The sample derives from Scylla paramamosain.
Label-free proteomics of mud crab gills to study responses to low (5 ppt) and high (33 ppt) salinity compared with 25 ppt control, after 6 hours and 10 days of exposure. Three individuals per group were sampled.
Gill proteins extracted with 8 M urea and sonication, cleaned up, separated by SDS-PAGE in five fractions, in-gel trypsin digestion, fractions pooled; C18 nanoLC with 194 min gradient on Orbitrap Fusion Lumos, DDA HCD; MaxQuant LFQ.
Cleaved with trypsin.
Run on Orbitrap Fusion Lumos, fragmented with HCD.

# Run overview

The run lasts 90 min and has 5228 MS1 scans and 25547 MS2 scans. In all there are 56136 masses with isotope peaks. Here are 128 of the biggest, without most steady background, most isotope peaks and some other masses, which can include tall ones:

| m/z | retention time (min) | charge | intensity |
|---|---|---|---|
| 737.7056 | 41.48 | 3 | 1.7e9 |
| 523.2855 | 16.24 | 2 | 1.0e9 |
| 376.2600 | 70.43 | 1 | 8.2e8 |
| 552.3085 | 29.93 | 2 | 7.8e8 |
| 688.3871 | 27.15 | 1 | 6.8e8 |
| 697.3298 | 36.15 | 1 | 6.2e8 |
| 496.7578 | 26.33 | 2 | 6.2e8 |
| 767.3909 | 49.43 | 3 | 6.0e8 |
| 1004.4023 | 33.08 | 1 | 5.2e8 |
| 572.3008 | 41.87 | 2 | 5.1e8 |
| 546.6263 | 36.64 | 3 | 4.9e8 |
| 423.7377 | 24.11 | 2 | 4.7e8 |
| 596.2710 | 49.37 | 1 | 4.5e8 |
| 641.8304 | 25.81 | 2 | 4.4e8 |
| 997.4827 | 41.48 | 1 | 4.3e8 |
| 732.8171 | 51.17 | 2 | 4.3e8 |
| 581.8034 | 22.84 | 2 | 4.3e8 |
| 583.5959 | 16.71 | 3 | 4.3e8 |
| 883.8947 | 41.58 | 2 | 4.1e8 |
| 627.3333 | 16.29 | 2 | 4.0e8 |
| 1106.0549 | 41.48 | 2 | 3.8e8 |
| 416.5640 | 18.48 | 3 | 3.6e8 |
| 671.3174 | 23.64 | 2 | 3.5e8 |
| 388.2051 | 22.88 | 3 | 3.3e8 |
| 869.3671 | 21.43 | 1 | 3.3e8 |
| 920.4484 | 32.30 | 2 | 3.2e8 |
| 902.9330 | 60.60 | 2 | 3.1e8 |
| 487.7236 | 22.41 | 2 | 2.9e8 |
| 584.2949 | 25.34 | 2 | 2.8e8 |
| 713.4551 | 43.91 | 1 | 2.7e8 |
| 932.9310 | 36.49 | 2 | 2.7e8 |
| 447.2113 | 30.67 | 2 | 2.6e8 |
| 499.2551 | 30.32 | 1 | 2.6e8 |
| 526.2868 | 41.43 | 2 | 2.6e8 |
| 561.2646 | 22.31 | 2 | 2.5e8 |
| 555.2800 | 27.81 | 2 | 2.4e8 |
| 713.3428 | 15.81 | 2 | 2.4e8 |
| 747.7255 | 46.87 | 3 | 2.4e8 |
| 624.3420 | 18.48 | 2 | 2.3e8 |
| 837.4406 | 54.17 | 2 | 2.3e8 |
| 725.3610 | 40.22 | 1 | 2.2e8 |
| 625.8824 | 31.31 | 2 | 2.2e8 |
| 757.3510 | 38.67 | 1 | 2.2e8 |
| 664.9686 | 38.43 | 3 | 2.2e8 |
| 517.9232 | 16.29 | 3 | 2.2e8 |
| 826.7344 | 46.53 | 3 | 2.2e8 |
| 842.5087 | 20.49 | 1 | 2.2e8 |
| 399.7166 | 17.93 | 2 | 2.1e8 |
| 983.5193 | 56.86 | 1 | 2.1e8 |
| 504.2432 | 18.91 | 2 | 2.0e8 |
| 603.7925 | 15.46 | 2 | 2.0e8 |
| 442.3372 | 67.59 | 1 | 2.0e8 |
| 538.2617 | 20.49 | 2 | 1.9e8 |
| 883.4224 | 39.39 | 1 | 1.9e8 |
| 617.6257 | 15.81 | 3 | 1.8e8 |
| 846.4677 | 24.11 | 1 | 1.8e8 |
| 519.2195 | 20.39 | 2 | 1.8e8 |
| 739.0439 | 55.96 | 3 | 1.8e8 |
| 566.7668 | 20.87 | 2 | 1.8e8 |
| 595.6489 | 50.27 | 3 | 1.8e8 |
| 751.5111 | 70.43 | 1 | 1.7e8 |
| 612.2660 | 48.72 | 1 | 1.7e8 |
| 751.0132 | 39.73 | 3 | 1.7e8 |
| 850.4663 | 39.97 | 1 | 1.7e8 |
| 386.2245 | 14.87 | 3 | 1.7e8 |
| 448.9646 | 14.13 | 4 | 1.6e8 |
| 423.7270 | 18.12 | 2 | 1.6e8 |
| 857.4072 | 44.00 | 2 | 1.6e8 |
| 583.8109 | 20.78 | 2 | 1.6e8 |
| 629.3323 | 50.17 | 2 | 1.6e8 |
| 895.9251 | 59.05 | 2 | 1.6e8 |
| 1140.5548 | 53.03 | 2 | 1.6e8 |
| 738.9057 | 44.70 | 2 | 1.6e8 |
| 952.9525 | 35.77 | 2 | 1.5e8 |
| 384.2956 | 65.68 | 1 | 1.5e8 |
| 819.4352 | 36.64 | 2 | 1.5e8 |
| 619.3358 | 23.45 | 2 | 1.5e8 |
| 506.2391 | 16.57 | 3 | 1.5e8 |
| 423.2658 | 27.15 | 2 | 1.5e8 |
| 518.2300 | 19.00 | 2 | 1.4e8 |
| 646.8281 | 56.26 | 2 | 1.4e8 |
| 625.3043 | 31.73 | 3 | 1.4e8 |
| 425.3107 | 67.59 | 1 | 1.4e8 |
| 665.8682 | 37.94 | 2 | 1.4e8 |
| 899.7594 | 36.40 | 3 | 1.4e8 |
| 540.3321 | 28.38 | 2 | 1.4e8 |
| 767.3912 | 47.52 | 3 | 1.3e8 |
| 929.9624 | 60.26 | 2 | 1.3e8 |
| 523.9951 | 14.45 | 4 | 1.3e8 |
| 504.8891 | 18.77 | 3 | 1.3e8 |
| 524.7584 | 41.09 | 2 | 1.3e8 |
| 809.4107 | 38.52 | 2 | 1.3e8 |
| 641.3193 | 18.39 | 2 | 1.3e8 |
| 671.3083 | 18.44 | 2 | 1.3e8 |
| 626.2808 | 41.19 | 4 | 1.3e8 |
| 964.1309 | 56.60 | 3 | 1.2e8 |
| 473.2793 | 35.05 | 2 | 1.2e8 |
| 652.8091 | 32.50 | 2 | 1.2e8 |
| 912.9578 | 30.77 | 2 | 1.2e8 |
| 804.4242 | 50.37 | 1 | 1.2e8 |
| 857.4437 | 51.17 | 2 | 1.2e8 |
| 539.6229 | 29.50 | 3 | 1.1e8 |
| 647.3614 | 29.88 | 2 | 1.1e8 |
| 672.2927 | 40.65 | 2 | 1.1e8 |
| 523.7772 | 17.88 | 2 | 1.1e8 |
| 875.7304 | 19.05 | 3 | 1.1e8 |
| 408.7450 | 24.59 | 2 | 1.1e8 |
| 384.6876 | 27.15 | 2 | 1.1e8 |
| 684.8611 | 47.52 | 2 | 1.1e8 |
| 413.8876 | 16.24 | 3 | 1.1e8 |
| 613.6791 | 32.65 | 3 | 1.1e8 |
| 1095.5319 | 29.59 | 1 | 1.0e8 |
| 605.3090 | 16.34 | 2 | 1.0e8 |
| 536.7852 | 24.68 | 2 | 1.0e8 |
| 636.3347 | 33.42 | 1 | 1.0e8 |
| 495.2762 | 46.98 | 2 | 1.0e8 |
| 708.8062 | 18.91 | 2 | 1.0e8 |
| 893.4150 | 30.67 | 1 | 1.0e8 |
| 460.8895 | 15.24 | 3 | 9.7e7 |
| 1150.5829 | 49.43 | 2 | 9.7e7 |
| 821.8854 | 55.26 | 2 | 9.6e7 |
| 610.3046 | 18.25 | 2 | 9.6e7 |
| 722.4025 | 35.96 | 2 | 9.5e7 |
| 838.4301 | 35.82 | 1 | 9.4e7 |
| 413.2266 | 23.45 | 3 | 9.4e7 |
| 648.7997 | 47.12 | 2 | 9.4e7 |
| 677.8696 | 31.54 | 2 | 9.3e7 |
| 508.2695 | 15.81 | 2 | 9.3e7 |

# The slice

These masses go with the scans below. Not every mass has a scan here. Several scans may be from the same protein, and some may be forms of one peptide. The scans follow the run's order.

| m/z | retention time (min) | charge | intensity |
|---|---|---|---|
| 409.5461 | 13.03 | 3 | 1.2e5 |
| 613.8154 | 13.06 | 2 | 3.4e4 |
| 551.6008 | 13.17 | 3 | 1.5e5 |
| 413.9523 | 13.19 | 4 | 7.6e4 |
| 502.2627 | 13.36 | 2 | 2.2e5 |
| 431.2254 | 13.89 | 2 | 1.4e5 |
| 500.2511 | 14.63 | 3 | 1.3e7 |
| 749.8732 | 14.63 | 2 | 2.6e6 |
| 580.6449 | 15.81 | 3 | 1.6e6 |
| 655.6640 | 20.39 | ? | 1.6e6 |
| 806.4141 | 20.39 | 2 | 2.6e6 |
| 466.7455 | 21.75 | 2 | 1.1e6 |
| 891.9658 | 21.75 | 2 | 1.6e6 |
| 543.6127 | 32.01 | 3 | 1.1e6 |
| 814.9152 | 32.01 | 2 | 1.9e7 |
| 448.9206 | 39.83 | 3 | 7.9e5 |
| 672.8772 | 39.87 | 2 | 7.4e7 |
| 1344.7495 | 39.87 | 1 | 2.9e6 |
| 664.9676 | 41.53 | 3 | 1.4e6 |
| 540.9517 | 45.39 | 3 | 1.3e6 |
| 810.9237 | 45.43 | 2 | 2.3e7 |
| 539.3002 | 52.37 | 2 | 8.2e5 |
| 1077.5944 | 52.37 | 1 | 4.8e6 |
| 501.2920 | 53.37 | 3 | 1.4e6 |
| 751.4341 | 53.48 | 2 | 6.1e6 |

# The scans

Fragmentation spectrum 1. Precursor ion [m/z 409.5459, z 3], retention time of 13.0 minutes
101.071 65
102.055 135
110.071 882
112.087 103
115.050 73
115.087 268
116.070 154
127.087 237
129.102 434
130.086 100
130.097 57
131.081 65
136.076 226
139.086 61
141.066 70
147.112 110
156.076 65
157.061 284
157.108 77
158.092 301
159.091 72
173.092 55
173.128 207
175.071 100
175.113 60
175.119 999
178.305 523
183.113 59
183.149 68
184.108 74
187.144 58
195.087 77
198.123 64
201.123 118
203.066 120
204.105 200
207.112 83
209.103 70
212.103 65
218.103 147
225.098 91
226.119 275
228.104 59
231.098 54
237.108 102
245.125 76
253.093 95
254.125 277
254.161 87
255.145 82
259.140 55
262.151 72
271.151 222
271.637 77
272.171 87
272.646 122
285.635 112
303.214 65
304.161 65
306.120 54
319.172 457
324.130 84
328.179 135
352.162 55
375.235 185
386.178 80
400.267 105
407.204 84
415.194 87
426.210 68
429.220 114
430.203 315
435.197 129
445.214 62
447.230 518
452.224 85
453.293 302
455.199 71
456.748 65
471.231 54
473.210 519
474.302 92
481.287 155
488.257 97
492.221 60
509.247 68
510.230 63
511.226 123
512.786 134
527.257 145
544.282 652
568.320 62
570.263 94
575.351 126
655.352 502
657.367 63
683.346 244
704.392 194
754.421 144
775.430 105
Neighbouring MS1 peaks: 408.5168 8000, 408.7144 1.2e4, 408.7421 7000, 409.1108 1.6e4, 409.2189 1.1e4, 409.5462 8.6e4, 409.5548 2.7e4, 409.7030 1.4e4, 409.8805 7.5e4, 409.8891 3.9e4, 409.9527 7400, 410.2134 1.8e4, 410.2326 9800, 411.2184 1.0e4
Candidate: SDNRPLPQGSR
Reliability: firm
Not ruled out: none close
Labelled peaks: 101.071 [imm Q], 112.087 [imm R-NH3], 157.108 [y1-H2O], 158.092 [y1-NH3], 175.071 [a2], 175.119 [y1], 203.066 [b2], 228.104 [b4-H2O²⁺], 237.108 [b4²⁺], 245.125 [y2-NH3], 262.151 [y2], 272.646 [y5²⁺], 285.635 [b5²⁺], 319.172 [y3], 386.178 [int(DNR)], 429.220 [y4-H2O], 430.203 [y4-NH3], 445.214 [a4], 447.230 [y4], 455.199 [b4-H2O], 473.210 [b4], 481.287 [int(NRPL)], 512.786 [y9²⁺], 527.257 [y5-NH3], 544.282 [y5], 570.263 [b5], 655.352 [a6], 657.367 [y6], 683.346 [b6], 754.421 [y7]

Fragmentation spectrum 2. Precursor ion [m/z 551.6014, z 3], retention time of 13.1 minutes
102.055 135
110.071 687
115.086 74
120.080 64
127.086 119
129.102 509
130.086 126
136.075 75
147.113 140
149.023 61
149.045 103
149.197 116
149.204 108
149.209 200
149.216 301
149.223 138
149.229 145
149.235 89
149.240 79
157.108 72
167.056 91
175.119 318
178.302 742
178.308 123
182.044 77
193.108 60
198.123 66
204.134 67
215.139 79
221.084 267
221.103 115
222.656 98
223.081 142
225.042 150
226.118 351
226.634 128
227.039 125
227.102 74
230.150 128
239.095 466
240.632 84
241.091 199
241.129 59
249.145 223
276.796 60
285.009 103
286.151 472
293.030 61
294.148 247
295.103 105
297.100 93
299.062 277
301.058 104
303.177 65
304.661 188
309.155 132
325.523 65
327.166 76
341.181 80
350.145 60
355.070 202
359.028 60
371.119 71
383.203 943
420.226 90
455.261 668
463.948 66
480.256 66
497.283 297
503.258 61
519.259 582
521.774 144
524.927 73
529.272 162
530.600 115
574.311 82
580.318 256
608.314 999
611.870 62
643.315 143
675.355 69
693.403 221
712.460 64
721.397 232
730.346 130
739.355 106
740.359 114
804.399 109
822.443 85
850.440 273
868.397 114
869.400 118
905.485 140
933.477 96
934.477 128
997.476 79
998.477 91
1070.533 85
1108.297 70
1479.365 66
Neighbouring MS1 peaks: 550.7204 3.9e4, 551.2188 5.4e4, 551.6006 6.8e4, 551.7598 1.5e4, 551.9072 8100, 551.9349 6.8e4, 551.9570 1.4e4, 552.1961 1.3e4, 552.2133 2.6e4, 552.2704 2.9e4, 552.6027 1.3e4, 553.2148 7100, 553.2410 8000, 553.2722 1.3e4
Candidate: REPPQIEM[+15.9949]HPQM[+15.9949]K
Reliability: firm
Not ruled out: none close
Labelled peaks: 102.055 [imm E], 110.071 [imm H], 129.102 [y1-H2O], 130.086 [y1-NH3], 147.113 [y1], 230.150 [y2-CH4SO], 240.632 [b4²⁺], 286.151 [b2], 294.148 [y2], 304.661 [b5²⁺], 383.203 [b3], 455.261 [y4-CH4SO], 480.256 [b4], 519.259 [y4], 580.318 [a5], 608.314 [b5], 693.403 [a6], 721.397 [b6], 739.355 [y6-CH4SO], 822.443 [a7], 850.440 [b7], 868.397 [y7-CH4SO], 869.400 [y7-CH4SO M+1], 933.477 [b8-CH4SO], 997.476 [b8], 998.477 [b8 M+1], 1070.533 [b9-CH4SO]

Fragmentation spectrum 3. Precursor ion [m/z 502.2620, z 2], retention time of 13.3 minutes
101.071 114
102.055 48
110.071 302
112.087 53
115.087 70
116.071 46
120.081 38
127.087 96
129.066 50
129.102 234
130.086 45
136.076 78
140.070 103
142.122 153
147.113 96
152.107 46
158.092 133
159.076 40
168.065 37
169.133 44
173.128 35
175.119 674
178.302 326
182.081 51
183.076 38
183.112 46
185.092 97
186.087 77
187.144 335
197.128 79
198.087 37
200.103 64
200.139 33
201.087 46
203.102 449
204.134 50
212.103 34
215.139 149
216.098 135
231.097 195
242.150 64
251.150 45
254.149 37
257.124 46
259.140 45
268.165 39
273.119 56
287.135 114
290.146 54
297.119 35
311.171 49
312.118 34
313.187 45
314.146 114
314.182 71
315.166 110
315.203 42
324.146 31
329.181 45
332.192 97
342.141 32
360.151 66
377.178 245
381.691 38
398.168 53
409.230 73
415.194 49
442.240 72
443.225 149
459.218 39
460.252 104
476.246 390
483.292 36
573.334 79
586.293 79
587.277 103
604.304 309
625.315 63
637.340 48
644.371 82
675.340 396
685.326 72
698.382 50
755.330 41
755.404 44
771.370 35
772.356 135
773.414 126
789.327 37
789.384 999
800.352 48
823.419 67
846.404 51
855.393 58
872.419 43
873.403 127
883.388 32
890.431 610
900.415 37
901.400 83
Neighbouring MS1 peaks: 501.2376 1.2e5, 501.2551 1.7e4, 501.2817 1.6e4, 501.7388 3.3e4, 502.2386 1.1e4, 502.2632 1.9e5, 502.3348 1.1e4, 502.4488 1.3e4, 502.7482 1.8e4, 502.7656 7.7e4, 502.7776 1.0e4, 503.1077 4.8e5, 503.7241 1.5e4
Candidate: ITNAQVSDR
Reliability: firm
Not ruled out: none close
Labelled peaks: 101.071 [imm Q], 112.087 [imm R-NH3], 158.092 [y1-NH3], 175.119 [y1], 186.087 [int(NA)], 187.144 [a2], 197.128 [b2-H2O], 198.087 [int(TN-H2O)], 200.103 [int(AQ)], 215.139 [b2], 216.098 [int(TN)], 273.119 [y2-NH3], 287.135 [int(TNA)], 290.146 [y2], 311.171 [b3-H2O], 314.146 [int(NAQ)], 315.166 [int(QVS)], 329.181 [b3], 360.151 [y3-NH3], 377.178 [y3], 415.194 [int(TNAQ)], 459.218 [y4-NH3], 476.246 [y4], 586.293 [y5-H2O], 587.277 [y5-NH3], 604.304 [y5], 675.340 [y6], 771.370 [y7-H2O], 772.356 [y7-NH3], 789.384 [y7], 872.419 [y8-H2O], 873.403 [y8-NH3], 890.431 [y8]
Probably mixed in: TEEAIQQGK, charge 2, m/z 502.26; its peaks: 147.113 [y1], 204.134 [y2], 231.097 [b2], 332.192 [y3], 460.252 [y4], 573.334 [y5], 644.371 [y6], 773.414 [y7]

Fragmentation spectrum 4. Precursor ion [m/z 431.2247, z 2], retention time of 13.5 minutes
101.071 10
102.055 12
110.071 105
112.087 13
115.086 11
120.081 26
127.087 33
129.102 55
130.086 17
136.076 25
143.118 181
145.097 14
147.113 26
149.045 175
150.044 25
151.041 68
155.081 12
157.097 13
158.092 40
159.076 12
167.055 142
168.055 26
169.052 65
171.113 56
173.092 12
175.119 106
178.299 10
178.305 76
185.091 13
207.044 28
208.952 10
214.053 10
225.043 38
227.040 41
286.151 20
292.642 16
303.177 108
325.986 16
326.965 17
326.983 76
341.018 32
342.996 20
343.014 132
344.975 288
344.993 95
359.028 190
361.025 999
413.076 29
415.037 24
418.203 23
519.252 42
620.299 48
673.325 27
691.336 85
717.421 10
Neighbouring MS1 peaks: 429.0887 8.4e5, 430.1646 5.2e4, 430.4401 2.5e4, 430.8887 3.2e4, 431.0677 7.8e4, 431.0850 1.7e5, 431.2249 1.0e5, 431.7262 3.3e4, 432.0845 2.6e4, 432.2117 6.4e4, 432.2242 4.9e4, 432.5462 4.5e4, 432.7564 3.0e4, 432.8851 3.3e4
Candidate: GIATTDAGR
Reliability: firm
Not ruled out: none close
Labelled peaks: 112.087 [imm R-NH3], 143.118 [a2], 158.092 [y1-NH3], 171.113 [b2], 175.119 [y1], 286.151 [y3-NH3], 303.177 [y3], 418.203 [y4], 519.252 [y5], 620.299 [y6], 673.325 [y7-H2O], 691.336 [y7]

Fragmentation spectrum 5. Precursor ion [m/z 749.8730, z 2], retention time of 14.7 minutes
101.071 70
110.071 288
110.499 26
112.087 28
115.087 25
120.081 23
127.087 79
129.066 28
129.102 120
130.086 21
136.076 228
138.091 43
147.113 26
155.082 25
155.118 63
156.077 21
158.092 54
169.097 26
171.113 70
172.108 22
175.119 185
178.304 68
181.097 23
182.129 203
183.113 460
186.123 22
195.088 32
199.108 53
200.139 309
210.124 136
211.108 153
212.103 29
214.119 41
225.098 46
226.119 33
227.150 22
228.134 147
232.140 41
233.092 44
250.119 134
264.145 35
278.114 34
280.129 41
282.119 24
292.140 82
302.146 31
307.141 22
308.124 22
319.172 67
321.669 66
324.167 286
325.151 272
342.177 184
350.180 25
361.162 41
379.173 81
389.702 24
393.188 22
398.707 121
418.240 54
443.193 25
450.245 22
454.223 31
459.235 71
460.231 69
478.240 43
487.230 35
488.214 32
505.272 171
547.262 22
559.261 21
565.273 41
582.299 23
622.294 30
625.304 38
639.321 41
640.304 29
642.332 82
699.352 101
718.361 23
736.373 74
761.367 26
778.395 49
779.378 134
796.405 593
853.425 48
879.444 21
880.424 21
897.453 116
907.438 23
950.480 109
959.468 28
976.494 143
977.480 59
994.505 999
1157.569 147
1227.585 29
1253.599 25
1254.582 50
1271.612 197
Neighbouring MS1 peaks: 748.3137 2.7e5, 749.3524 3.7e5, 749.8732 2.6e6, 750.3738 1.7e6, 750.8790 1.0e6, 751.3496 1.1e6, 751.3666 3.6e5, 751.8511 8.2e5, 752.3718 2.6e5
Candidate: QVNYPTPGHSVSGR
Reliability: firm
Not ruled out: none close
Labelled peaks: 101.071 [a1], 110.071 [imm H], 112.087 [imm R-NH3], 127.087 [int(PG-CO)], 136.076 [imm Y], 155.082 [int(PG)], 158.092 [y1-NH3], 171.113 [int(PT-CO)], 175.119 [y1], 181.097 [int(PT-H2O)], 186.123 [int(VN-CO)], 195.088 [int(GH)], 199.108 [int(PT)], 200.139 [a2], 210.124 [b2-H2O], 211.108 [b2-NH3], 214.119 [int(VN)], 225.098 [int(HS)], 228.134 [b2], 232.140 [y2], 250.119 [int(NY-CO)], 278.114 [int(NY)], 282.119 [int(GHS)], 292.140 [int(PGH)], 302.146 [y3-NH3], 319.172 [y3], 324.167 [b3-H2O], 325.151 [b3-NH3], 342.177 [b3], 350.180 [y7²⁺], 379.173 [int(PGHS)], 389.702 [y8-H2O²⁺], 393.188 [int(TPGH)], 398.707 [y8²⁺], 418.240 [y4], 478.240 [int(PGHSV)], 487.230 [b4-H2O], 488.214 [b4-NH3], 505.272 [y5], 565.273 [int(PGHSVS)], 625.304 [y6-NH3], 642.332 [y6], 699.352 [y7], 778.395 [y8-H2O], 779.378 [y8-NH3], 796.405 [y8], 879.444 [y9-H2O], 880.424 [y9-NH3], 897.453 [y9], 976.494 [y10-H2O], 977.480 [y10-NH3], 994.505 [y10], 1157.569 [y11], 1253.599 [y12-H2O], 1254.582 [y12-NH3], 1271.612 [y12]

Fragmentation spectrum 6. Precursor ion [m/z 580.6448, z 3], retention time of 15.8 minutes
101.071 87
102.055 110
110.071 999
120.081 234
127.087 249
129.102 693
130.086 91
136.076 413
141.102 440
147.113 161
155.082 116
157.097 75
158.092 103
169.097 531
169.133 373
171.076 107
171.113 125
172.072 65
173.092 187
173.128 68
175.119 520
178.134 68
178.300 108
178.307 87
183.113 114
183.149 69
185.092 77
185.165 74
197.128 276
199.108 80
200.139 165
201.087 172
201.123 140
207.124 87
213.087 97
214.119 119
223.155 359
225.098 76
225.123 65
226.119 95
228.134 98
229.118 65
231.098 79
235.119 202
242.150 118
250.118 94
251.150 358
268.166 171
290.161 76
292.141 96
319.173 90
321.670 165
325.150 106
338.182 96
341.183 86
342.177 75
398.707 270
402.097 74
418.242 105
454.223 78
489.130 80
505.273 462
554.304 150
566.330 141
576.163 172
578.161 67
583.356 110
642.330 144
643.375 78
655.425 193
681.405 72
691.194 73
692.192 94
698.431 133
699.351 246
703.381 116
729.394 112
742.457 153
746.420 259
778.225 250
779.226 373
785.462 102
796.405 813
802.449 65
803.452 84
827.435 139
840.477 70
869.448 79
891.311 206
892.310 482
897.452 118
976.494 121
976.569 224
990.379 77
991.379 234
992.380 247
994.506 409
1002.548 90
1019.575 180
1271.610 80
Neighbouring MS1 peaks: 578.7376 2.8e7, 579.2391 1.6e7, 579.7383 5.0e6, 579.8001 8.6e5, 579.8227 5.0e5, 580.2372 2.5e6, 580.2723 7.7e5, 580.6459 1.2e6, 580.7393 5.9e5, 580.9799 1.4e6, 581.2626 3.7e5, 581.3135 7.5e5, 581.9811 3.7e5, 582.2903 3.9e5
Compared with scan 5, the neutral mass is about 241.18 Da heavier. Recurring here: that scan's y5, y6, y7, y8, y8²⁺, y9, y10 and y12. Moved by the same mass: scan 5's b3 to 583.356 (b5 here).
Candidate: KLQVNYPTPGHSVSGR
Reliability: firm
Not ruled out: none close
Labelled peaks: 101.071 [imm Q], 110.071 [imm H], 136.076 [imm Y], 158.092 [y1-NH3], 175.119 [y1], 292.141 [int(PGH)], 319.173 [y3], 321.670 [y6²⁺], 342.177 [int(QVN)], 398.707 [y8²⁺], 418.242 [y4], 505.273 [y5], 566.330 [b5-NH3], 583.356 [b5], 642.330 [y6], 699.351 [y7], 729.394 [b6-NH3], 746.420 [b6], 796.405 [y8], 897.452 [y9], 976.494 [y10-H2O], 994.506 [y10], 1271.610 [y12]

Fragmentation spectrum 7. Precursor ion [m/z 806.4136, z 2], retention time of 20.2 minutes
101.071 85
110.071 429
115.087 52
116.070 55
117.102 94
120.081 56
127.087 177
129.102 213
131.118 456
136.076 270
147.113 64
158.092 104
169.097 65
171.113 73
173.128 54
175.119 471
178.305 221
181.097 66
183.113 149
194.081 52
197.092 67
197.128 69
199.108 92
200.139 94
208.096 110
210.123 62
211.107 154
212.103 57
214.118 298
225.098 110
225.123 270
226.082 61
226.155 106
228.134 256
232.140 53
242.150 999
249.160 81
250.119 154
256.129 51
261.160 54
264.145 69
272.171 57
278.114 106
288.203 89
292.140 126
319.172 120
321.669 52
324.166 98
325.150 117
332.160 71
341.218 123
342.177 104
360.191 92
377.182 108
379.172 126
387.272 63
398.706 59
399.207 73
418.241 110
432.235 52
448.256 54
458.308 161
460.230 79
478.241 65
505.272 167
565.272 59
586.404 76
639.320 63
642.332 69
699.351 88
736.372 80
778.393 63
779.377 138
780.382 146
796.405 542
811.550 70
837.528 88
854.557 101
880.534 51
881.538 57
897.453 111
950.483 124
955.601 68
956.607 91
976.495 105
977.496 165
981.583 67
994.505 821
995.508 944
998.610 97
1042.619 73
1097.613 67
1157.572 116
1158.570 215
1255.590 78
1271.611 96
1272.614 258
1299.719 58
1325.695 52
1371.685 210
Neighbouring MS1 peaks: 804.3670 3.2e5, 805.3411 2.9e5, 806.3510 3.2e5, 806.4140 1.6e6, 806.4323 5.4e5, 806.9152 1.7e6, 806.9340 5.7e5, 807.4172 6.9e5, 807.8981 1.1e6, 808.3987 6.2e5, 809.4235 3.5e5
Against scan 5, the neutral mass is about 113.08 Da heavier. The peaks in common include that scan's y6, y7, y8, y8²⁺, y9, y10, y11 and y12. Moved by the same mass: scan 5's b2 to 341.218 (b3 here).
Candidate: LQVNYPTPGHSVSGR
Reliability: firm
Not ruled out: none close
Labelled peaks: 101.071 [imm Q], 110.071 [imm H], 136.076 [imm Y], 158.092 [y1-NH3], 175.119 [y1], 225.123 [b2-NH3], 232.140 [y2], 242.150 [b2], 256.129 [int(TPG)], 292.140 [int(PGH)], 319.172 [y3], 324.166 [int(HSV)], 341.218 [b3], 342.177 [int(QVN)], 377.182 [int(VNY)], 379.172 [int(PGHS)], 398.706 [y8²⁺], 418.241 [y4], 478.241 [int(PGHSV)], 505.272 [y5], 565.272 [int(PGHSVS)], 642.332 [y6], 699.351 [y7], 778.393 [y8-H2O], 779.377 [y8-NH3], 796.405 [y8], 897.453 [y9], 976.495 [y10-H2O], 994.505 [y10], 995.508 [y10 M+1], 1157.572 [y11], 1271.611 [y12]

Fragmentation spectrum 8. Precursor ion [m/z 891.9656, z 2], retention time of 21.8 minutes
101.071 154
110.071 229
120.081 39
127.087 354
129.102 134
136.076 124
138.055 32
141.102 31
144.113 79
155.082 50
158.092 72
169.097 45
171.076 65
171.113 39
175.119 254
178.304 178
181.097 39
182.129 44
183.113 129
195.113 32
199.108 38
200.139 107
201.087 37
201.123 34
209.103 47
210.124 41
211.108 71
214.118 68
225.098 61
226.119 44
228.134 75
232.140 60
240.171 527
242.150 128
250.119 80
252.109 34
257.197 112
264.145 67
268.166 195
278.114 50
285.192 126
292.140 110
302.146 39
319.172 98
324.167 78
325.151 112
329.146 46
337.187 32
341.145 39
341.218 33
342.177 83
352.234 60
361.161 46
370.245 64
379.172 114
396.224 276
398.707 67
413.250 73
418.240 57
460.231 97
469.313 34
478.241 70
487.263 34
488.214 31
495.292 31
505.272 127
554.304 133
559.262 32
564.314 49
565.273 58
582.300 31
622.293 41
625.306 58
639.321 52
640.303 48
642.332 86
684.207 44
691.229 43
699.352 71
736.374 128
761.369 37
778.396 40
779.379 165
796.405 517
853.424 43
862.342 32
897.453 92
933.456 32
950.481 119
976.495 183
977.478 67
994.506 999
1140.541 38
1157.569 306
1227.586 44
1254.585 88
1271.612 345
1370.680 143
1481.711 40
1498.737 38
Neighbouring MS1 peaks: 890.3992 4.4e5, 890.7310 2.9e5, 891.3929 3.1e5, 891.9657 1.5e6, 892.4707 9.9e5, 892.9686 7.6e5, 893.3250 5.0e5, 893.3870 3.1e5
Against scan 6, the neutral mass is about 43.00 Da heavier. Shared peaks include that scan's y5, y6, y7, y8, y8²⁺, y9, y10 and y12.
Candidate: [+43.0058]-KLQVNYPTPGHSVSGR
Reliability: tentative
Not ruled out: K[+43.0058]LQVNYPTPGHSVSGR, speculative
The fragments leave the site open.
Labelled peaks (best match): 101.071 [imm Q], 110.071 [imm H], 127.087 [int(PG-CO)], 136.076 [imm Y], 144.113 [a1], 155.082 [int(PG)], 158.092 [y1-NH3], 171.113 [int(PT-CO)], 175.119 [y1], 181.097 [int(PT-H2O)], 199.108 [int(PT)], 200.139 [int(QV-CO)], 214.118 [int(VN)], 225.098 [int(HS)], 228.134 [int(QV)], 232.140 [y2], 242.150 [int(LQ)], 250.119 [int(NY-CO)], 257.197 [a2], 268.166 [b2-NH3], 278.114 [int(NY)], 285.192 [b2], 292.140 [int(PGH)], 302.146 [y3-NH3], 319.172 [y3], 324.167 [int(HSV)], 341.218 [int(LQV)], 342.177 [int(QVN)], 379.172 [int(PGHS)], 396.224 [b3-NH3], 398.707 [y8²⁺], 413.250 [b3], 418.240 [y4], 478.241 [int(PGHSV)], 487.263 [y5-H2O], 495.292 [b4-NH3], 505.272 [y5], 565.273 [int(PGHSVS)], 625.306 [y6-NH3], 642.332 [y6], 699.352 [y7], 778.396 [y8-H2O], 779.379 [y8-NH3], 796.405 [y8], 897.453 [y9], 976.495 [y10-H2O], 977.478 [y10-NH3], 994.506 [y10], 1140.541 [y11-NH3], 1157.569 [y11], 1254.585 [y12-NH3], 1271.612 [y12], 1370.680 [y13], 1481.711 [y14-NH3], 1498.737 [y14]

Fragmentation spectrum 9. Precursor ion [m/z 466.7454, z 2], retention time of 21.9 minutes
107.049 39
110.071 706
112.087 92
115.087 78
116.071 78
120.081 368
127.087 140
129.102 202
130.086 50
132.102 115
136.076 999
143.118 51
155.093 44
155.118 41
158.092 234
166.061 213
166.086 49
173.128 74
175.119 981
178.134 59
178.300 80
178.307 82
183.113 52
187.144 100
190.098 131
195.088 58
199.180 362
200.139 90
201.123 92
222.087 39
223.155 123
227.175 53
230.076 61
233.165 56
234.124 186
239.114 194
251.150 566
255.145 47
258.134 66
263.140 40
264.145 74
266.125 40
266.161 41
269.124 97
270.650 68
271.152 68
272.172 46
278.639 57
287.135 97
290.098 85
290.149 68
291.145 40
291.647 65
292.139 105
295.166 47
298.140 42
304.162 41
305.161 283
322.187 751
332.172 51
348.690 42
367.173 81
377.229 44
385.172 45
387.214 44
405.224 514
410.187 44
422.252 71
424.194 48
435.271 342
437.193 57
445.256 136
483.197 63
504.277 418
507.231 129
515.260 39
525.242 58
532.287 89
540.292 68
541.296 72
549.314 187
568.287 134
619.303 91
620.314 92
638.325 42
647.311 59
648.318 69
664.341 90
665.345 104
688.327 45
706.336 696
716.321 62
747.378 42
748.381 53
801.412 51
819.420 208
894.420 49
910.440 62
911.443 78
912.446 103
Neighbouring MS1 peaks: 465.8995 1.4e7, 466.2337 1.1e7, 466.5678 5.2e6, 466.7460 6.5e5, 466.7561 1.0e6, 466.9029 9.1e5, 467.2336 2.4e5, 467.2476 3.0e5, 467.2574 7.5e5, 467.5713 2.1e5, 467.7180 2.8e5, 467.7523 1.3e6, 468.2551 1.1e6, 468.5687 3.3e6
Candidate: THQGTLYL
Reliability: fair
Not ruled out: none close
Labelled peaks: 110.071 [imm H], 132.102 [y1], 136.076 [imm Y], 239.114 [b2], 295.166 [y2], 367.173 [b3], 424.194 [b4], 507.231 [b5-H2O], 525.242 [b5], 620.314 [b6-H2O], 638.325 [b6]

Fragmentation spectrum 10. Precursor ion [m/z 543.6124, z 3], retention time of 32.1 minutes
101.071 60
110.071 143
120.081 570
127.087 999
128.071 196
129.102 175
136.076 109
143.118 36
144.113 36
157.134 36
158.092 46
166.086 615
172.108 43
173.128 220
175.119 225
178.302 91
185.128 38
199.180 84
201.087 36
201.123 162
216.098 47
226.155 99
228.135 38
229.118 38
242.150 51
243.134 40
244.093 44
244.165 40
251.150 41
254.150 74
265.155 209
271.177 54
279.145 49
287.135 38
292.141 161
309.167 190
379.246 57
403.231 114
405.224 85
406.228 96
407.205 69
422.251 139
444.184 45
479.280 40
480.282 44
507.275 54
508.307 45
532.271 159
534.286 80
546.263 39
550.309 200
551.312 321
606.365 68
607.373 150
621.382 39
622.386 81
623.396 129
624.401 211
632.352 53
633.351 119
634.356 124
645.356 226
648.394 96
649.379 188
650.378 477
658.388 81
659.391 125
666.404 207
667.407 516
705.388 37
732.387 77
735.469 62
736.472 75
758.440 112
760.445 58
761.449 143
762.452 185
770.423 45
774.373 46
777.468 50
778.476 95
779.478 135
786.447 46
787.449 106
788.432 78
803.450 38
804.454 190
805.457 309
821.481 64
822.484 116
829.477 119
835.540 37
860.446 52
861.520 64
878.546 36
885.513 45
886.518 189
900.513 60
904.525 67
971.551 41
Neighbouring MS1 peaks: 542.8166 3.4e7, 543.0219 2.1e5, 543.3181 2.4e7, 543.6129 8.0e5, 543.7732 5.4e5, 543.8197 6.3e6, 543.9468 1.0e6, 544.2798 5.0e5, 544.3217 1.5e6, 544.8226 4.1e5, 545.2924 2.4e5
Candidate: NEGGTAQAAAIIEVER
Reliability: good
Not ruled out: none close
Labelled peaks: 101.071 [imm Q], 158.092 [y1-NH3], 175.119 [y1], 216.098 [a2], 244.093 [b2], 287.135 [y2-NH3], 403.231 [y3], 532.271 [y4], 550.309 [y10²⁺], 645.356 [y5], 758.440 [y6], 829.477 [y7], 900.513 [y8], 971.551 [y9]

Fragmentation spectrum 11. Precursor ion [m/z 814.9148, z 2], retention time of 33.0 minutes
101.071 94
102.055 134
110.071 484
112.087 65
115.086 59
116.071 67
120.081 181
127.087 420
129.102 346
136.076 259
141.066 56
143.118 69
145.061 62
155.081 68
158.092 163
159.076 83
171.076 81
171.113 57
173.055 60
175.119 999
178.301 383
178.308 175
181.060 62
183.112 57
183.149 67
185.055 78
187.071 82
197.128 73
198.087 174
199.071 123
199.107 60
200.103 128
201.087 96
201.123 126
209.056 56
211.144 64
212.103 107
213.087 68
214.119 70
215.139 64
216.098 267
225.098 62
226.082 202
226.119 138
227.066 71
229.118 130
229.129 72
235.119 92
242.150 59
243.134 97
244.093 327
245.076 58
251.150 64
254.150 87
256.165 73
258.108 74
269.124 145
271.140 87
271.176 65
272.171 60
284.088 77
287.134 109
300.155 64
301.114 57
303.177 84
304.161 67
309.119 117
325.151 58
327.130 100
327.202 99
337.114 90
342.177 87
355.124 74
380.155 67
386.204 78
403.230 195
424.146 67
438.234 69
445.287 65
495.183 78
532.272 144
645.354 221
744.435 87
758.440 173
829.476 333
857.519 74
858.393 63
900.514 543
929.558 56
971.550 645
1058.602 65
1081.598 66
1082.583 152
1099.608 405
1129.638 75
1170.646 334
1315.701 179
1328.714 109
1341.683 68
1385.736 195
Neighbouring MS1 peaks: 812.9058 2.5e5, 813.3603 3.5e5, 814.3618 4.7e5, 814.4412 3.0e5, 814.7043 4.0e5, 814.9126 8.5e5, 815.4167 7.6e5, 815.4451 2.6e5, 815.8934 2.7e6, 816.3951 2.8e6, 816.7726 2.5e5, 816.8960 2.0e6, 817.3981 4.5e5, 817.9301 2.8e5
Same neutral mass as scan 10, at another charge. Recurring here: scan 10's y1, y3, y4, y5, y6, y7, y8 and y9.
Candidate: NEGGTAQAAAIIEVER
Reliability: firm
Not ruled out: none close
Labelled peaks: 101.071 [imm Q], 102.055 [imm E], 112.087 [imm R-NH3], 141.066 [int(GT-H2O)], 158.092 [y1-NH3], 159.076 [int(GT)], 175.119 [y1], 187.071 [int(EG)], 200.103 [int(AQ)], 201.123 [int(EV-CO)], 214.119 [int(AAA)], 215.139 [int(IE-CO)], 216.098 [a2], 226.082 [b2-H2O], 227.066 [b2-NH3], 229.118 [int(EV)], 243.134 [int(IE)], 244.093 [b2], 256.165 [int(AAI)], 271.140 [int(AQA)], 284.088 [b3-NH3], 287.134 [y2-NH3], 301.114 [b3], 304.161 [y2], 327.202 [int(AAAI)], 342.177 [int(AQAA)], 386.204 [y3-NH3], 403.230 [y3], 532.272 [y4], 645.354 [y5], 758.440 [y6], 829.476 [y7], 900.514 [y8], 971.550 [y9], 1081.598 [y10-H2O], 1082.583 [y10-NH3], 1099.608 [y10], 1170.646 [y11], 1328.714 [y13], 1385.736 [y14]

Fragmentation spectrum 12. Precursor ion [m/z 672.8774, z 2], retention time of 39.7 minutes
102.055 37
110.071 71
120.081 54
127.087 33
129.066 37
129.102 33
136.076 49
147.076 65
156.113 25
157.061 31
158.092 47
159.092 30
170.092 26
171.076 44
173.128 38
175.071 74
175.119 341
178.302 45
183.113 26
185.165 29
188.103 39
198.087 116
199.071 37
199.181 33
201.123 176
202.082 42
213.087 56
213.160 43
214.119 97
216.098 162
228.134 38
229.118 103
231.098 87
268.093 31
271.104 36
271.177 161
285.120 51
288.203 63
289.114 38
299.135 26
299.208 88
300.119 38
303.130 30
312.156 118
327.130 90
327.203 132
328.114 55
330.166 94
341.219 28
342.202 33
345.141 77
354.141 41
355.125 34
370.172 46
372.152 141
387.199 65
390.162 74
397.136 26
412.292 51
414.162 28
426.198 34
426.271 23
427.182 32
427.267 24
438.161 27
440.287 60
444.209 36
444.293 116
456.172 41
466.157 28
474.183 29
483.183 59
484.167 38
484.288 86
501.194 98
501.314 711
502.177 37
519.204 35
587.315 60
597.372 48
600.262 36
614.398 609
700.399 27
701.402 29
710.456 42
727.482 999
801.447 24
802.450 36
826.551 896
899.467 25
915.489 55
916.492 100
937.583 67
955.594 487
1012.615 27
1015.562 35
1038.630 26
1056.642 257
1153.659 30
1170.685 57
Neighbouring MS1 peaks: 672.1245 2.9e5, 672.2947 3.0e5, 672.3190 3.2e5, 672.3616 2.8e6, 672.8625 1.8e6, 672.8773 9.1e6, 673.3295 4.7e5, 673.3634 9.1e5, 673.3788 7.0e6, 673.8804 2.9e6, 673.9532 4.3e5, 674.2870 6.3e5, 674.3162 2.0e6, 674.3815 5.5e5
Candidate: SSNTEVLIGGVLR
Reliability: firm
Not ruled out: none close
Labelled peaks: 102.055 [imm E], 147.076 [a2], 157.061 [b2-H2O], 158.092 [y1-NH3], 175.071 [b2], 175.119 [y1], 185.165 [int(VL-CO)], 188.103 [int(NT-CO)], 198.087 [int(NT-H2O)], 201.123 [int(EV-CO)], 202.082 [int(SN)], 213.087 [int(TE-H2O)], 213.160 [int(VL)], 214.119 [int(GGV)], 216.098 [int(NT)], 228.134 [int(IGG)], 229.118 [int(EV)], 231.098 [int(TE)], 271.104 [b3-H2O], 271.177 [y2-NH3], 285.120 [int(SNT-H2O)], 288.203 [y2], 289.114 [b3], 303.130 [int(SNT)], 312.156 [int(TEV-H2O)], 327.130 [int(NTE-H2O)], 327.203 [int(IGGV)], 330.166 [int(TEV)], 341.219 [int(LIGG)], 342.202 [int(EVL)], 345.141 [int(NTE)], 372.152 [b4-H2O], 390.162 [b4], 427.267 [y4-NH3], 444.209 [int(NTEV)], 444.293 [y4], 484.288 [y5-NH3], 501.194 [b5-H2O], 501.314 [y5], 502.177 [b5-NH3], 519.204 [b5], 597.372 [y6-NH3], 600.262 [b6-H2O], 614.398 [y6], 710.456 [y7-NH3], 727.482 [y7], 826.551 [y8], 937.583 [y9-H2O], 955.594 [y9], 1038.630 [y10-H2O], 1056.642 [y10], 1153.659 [y11-NH3], 1170.685 [y11]

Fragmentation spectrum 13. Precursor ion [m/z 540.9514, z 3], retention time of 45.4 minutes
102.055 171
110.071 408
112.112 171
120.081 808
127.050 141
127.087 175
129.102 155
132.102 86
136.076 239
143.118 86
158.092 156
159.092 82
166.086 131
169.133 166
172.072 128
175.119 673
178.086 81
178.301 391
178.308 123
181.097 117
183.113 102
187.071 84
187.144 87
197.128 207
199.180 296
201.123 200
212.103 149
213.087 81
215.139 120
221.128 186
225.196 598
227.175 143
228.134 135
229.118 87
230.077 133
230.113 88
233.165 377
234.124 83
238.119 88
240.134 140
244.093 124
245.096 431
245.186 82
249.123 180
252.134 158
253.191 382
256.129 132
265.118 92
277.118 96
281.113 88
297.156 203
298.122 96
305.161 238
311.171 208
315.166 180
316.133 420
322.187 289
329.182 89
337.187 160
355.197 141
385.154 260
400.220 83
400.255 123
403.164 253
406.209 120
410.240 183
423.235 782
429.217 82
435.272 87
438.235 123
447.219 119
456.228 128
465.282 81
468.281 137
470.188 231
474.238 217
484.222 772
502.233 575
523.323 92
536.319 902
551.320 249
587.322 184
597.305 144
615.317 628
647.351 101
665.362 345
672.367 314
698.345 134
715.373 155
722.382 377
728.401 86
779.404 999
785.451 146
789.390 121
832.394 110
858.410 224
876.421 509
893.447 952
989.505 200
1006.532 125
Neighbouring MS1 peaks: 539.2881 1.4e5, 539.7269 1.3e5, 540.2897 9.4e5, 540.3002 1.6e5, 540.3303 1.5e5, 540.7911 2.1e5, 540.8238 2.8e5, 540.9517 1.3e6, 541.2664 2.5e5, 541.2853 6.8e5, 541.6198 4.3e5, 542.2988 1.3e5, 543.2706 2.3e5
Candidate: M[+15.9949]PASVIINGGELTFR
Reliability: firm
Not ruled out: none close
Labelled peaks: 102.055 [imm E], 120.081 [imm F], 158.092 [y1-NH3], 172.072 [int(NG)], 175.119 [y1], 181.097 [b2-CH4SO], 187.071 [int(GE)], 187.144 [int(LT-CO)], 197.128 [int(LT-H2O)], 199.180 [int(II-CO)], 215.139 [int(LT)], 221.128 [int(TF-CO)], 227.175 [int(II)], 228.134 [int(IN)], 238.119 [int(PAS-H2O)], 244.093 [int(GGE)], 245.096 [b2], 249.123 [int(TF)], 252.134 [b3-CH4SO], 256.129 [int(PAS)], 298.122 [b3-H2O], 305.161 [y2-NH3], 316.133 [b3], 322.187 [y2], 355.197 [int(PASV)], 385.154 [b4-H2O], 403.164 [b4], 406.209 [y3-NH3], 423.235 [y3], 438.235 [b5-CH4SO], 468.281 [int(PASVI)], 474.238 [a5], 484.222 [b5-H2O], 502.233 [b5], 536.319 [y4], 551.320 [b6-CH4SO], 587.322 [a6], 597.305 [b6-H2O], 615.317 [b6], 647.351 [y5-H2O], 665.362 [y5], 722.382 [y6], 728.401 [b7], 779.404 [y7], 876.421 [y8-NH3], 893.447 [y8], 989.505 [y9-NH3], 1006.532 [y9]

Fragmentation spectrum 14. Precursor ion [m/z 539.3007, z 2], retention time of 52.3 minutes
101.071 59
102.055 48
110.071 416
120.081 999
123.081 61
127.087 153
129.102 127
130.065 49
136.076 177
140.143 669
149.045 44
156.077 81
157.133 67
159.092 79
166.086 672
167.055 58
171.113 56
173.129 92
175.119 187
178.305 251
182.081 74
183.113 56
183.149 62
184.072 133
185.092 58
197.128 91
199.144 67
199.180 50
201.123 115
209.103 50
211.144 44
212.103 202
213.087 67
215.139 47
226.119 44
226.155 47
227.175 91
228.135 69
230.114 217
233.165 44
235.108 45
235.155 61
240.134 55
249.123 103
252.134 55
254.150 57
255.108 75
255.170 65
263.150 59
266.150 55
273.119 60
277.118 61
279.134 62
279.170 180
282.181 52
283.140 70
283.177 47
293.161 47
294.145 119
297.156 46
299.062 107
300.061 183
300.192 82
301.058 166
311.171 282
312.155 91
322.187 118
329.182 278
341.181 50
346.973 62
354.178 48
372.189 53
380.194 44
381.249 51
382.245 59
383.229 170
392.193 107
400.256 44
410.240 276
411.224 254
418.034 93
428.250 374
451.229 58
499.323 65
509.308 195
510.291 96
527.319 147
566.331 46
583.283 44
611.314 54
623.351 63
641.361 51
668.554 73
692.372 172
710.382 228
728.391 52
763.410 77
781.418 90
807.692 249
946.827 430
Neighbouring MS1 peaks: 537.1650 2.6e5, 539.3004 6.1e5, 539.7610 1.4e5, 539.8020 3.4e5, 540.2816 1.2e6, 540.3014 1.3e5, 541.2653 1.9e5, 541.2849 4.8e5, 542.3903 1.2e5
Candidate: QTVVVGGSALF
Reliability: firm
Not ruled out: none close
Labelled peaks: 101.071 [a1], 120.081 [imm F], 166.086 [y1], 212.103 [b2-H2O], 213.087 [b2-NH3], 230.114 [b2], 273.119 [int(GGSA)], 279.170 [y2], 282.181 [int(TVV-H2O)], 300.192 [int(TVV)], 311.171 [b3-H2O], 312.155 [b3-NH3], 329.182 [b3], 400.256 [a4], 410.240 [b4-H2O], 411.224 [b4-NH3], 428.250 [b4], 499.323 [a5], 509.308 [b5-H2O], 510.291 [b5-NH3], 527.319 [b5], 566.331 [b6-H2O], 623.351 [b7-H2O], 641.361 [b7], 710.382 [b8-H2O], 728.391 [b8], 781.418 [b9-H2O]

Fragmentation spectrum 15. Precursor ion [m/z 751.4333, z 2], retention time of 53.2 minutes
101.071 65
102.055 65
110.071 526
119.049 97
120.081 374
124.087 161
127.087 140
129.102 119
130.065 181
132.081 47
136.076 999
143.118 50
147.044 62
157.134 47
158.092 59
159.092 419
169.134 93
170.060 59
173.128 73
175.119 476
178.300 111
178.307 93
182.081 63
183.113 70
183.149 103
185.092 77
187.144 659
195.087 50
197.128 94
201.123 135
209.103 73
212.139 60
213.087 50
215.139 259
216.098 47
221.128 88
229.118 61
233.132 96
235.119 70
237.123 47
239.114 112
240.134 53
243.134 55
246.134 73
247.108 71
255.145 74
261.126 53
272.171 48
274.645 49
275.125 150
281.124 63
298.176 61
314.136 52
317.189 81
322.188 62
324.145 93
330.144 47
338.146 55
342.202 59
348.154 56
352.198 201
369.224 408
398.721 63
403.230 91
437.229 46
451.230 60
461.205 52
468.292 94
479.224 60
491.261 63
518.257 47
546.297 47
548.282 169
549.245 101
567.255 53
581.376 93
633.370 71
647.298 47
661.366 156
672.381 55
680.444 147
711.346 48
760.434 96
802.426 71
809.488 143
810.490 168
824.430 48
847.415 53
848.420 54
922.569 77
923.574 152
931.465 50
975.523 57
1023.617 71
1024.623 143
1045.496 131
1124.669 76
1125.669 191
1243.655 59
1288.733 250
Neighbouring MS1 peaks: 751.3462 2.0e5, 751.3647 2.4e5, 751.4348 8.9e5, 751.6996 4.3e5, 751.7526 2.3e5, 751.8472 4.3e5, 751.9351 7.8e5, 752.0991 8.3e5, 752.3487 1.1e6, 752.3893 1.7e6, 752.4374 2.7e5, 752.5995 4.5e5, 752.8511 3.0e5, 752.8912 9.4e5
Candidate: TIYTTIEVLVPPR
Reliability: firm
Not ruled out: none close
Labelled peaks: 102.055 [imm E], 136.076 [imm Y], 158.092 [y1-NH3], 175.119 [y1], 187.144 [a2], 197.128 [b2-H2O], 215.139 [b2], 255.145 [y2-NH3], 272.171 [y2], 342.202 [int(IEV)], 352.198 [y3-NH3], 369.224 [y3], 468.292 [y4], 581.376 [y5], 680.444 [y6], 809.488 [y7], 922.569 [y8], 1023.617 [y9], 1124.669 [y10]

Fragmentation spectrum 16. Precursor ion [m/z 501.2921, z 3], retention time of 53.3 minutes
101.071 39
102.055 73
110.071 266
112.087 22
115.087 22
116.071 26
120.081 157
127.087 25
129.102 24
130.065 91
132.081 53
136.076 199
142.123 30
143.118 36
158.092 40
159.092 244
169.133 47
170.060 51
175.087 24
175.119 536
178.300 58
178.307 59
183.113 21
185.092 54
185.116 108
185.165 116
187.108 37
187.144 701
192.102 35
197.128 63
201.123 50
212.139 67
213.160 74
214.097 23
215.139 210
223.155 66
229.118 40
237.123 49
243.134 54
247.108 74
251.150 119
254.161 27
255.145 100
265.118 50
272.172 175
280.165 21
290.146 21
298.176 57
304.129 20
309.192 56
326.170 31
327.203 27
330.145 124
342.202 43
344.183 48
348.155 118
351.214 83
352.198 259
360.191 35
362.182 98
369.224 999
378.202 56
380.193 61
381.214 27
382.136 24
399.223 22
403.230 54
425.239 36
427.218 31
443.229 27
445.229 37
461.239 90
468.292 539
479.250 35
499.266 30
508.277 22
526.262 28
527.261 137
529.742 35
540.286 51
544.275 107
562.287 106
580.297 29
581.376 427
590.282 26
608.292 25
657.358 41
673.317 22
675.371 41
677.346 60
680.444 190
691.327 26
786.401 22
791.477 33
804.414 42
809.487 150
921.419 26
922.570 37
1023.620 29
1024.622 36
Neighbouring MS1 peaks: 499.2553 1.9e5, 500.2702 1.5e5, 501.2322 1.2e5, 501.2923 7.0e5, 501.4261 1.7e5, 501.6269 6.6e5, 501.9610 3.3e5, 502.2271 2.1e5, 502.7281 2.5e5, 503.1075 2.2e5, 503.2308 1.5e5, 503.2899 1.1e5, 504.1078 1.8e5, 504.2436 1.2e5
The same neutral mass as scan 15, in a different charge state and at about the same time. The peaks in common include that scan's y2, y3, y4, y5, y6, y7, y8 and y9.
Candidate: TIYTTIEVLVPPR
Reliability: firm
Not ruled out: none close
Labelled peaks: 102.055 [imm E], 112.087 [imm R-NH3], 136.076 [imm Y], 158.092 [y1-NH3], 175.119 [y1], 185.116 [y3²⁺], 185.165 [int(VL-CO)], 187.144 [a2], 197.128 [b2-H2O], 201.123 [int(EV-CO)], 213.160 [int(VL)], 215.139 [b2], 229.118 [int(EV)], 237.123 [int(YT-CO)], 243.134 [int(IE)], 247.108 [int(YT-H2O)], 254.161 [y2-H2O], 255.145 [y2-NH3], 265.118 [int(YT)], 272.172 [y2], 326.170 [int(TIE-H2O)], 342.202 [int(IEV)], 344.183 [int(TIE)], 351.214 [y3-H2O], 352.198 [y3-NH3], 360.191 [b3-H2O], 369.224 [y3], 378.202 [b3], 445.229 [int(TTIE)], 461.239 [b4-H2O], 468.292 [y4], 479.250 [b4], 562.287 [b5-H2O], 580.297 [b5], 581.376 [y5], 675.371 [b6-H2O], 680.444 [y6], 791.477 [y7-H2O], 804.414 [b7-H2O], 809.487 [y7], 922.570 [y8], 1023.620 [y9], 1024.622 [y9 M+1]

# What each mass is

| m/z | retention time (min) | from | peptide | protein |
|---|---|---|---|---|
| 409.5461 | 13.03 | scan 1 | SDNRPLPQGSR | Basement membrane-specific heparan sulfate proteoglycan core protein (A0AAW0UMJ9) |
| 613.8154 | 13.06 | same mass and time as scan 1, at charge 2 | SDNRPLPQGSR | Basement membrane-specific heparan sulfate proteoglycan core protein (A0AAW0UMJ9) |
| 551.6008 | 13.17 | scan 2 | REPPQIEM[+15.9949]HPQM[+15.9949]K | Basement membrane-specific heparan sulfate proteoglycan core protein (A0AAW0UMJ9) |
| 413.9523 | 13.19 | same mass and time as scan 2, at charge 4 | REPPQIEM[+15.9949]HPQM[+15.9949]K | Basement membrane-specific heparan sulfate proteoglycan core protein (A0AAW0UMJ9) |
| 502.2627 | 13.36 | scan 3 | ITNAQVSDR | Basement membrane-specific heparan sulfate proteoglycan core protein (A0AAW0UMJ9) |
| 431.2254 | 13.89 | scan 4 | GIATTDAGR | Basement membrane-specific heparan sulfate proteoglycan core protein (A0AAW0UMJ9) |
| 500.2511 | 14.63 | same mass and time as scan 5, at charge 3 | QVNYPTPGHSVSGR | Basement membrane-specific heparan sulfate proteoglycan core protein (A0AAW0UMJ9) |
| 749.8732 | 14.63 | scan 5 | QVNYPTPGHSVSGR | Basement membrane-specific heparan sulfate proteoglycan core protein (A0AAW0UMJ9) |
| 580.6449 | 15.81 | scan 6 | KLQVNYPTPGHSVSGR | Basement membrane-specific heparan sulfate proteoglycan core protein (A0AAW0UMJ9) |
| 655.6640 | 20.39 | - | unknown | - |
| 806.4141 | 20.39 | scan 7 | LQVNYPTPGHSVSGR | Basement membrane-specific heparan sulfate proteoglycan core protein (A0AAW0UMJ9) |
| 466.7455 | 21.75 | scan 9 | THQGTLYL (uncertain) | Basement membrane-specific heparan sulfate proteoglycan core protein (A0AAW0UMJ9), if the peptide is right |
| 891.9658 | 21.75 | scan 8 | [+43.0058]-KLQVNYPTPGHSVSGR (site uncertain) | Basement membrane-specific heparan sulfate proteoglycan core protein (A0AAW0UMJ9) |
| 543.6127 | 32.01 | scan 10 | NEGGTAQAAAIIEVER | Basement membrane-specific heparan sulfate proteoglycan core protein (A0AAW0UMJ9) |
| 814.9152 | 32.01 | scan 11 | NEGGTAQAAAIIEVER | Basement membrane-specific heparan sulfate proteoglycan core protein (A0AAW0UMJ9) |
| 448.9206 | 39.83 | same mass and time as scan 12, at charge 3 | SSNTEVLIGGVLR | Basement membrane-specific heparan sulfate proteoglycan core protein (A0AAW0UMJ9) |
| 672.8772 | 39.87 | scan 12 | SSNTEVLIGGVLR | Basement membrane-specific heparan sulfate proteoglycan core protein (A0AAW0UMJ9) |
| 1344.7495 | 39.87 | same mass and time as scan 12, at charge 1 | SSNTEVLIGGVLR | Basement membrane-specific heparan sulfate proteoglycan core protein (A0AAW0UMJ9) |
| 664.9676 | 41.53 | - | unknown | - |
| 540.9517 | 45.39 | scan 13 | M[+15.9949]PASVIINGGELTFR | Basement membrane-specific heparan sulfate proteoglycan core protein (A0AAW0UMJ9) |
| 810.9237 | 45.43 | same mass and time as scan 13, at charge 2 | M[+15.9949]PASVIINGGELTFR | Basement membrane-specific heparan sulfate proteoglycan core protein (A0AAW0UMJ9) |
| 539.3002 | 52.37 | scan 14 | QTVVVGGSALF | Basement membrane-specific heparan sulfate proteoglycan core protein (A0AAW0UMJ9) |
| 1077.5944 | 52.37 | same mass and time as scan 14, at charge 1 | QTVVVGGSALF | Basement membrane-specific heparan sulfate proteoglycan core protein (A0AAW0UMJ9) |
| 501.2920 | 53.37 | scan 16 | TIYTTIEVLVPPR | Basement membrane-specific heparan sulfate proteoglycan core protein (A0AAW0UMJ9) |
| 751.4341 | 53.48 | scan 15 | TIYTTIEVLVPPR | Basement membrane-specific heparan sulfate proteoglycan core protein (A0AAW0UMJ9) |

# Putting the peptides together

- Scans 1, 2, 3, 4, 5, 6, 7, 8, 10, 11, 12, 13, 14, 15 and 16: 12 peptides of Basement membrane-specific heparan sulfate proteoglycan core protein (O3P69_003490, A0AAW0UMJ9). These scans cover residues 1352-1360, 1369-1408, 1432-1444, 1516-1531, 1625-1635, 1669-1681 and 1720-1743 of its 2735 residues. Scan 9 may belong here too.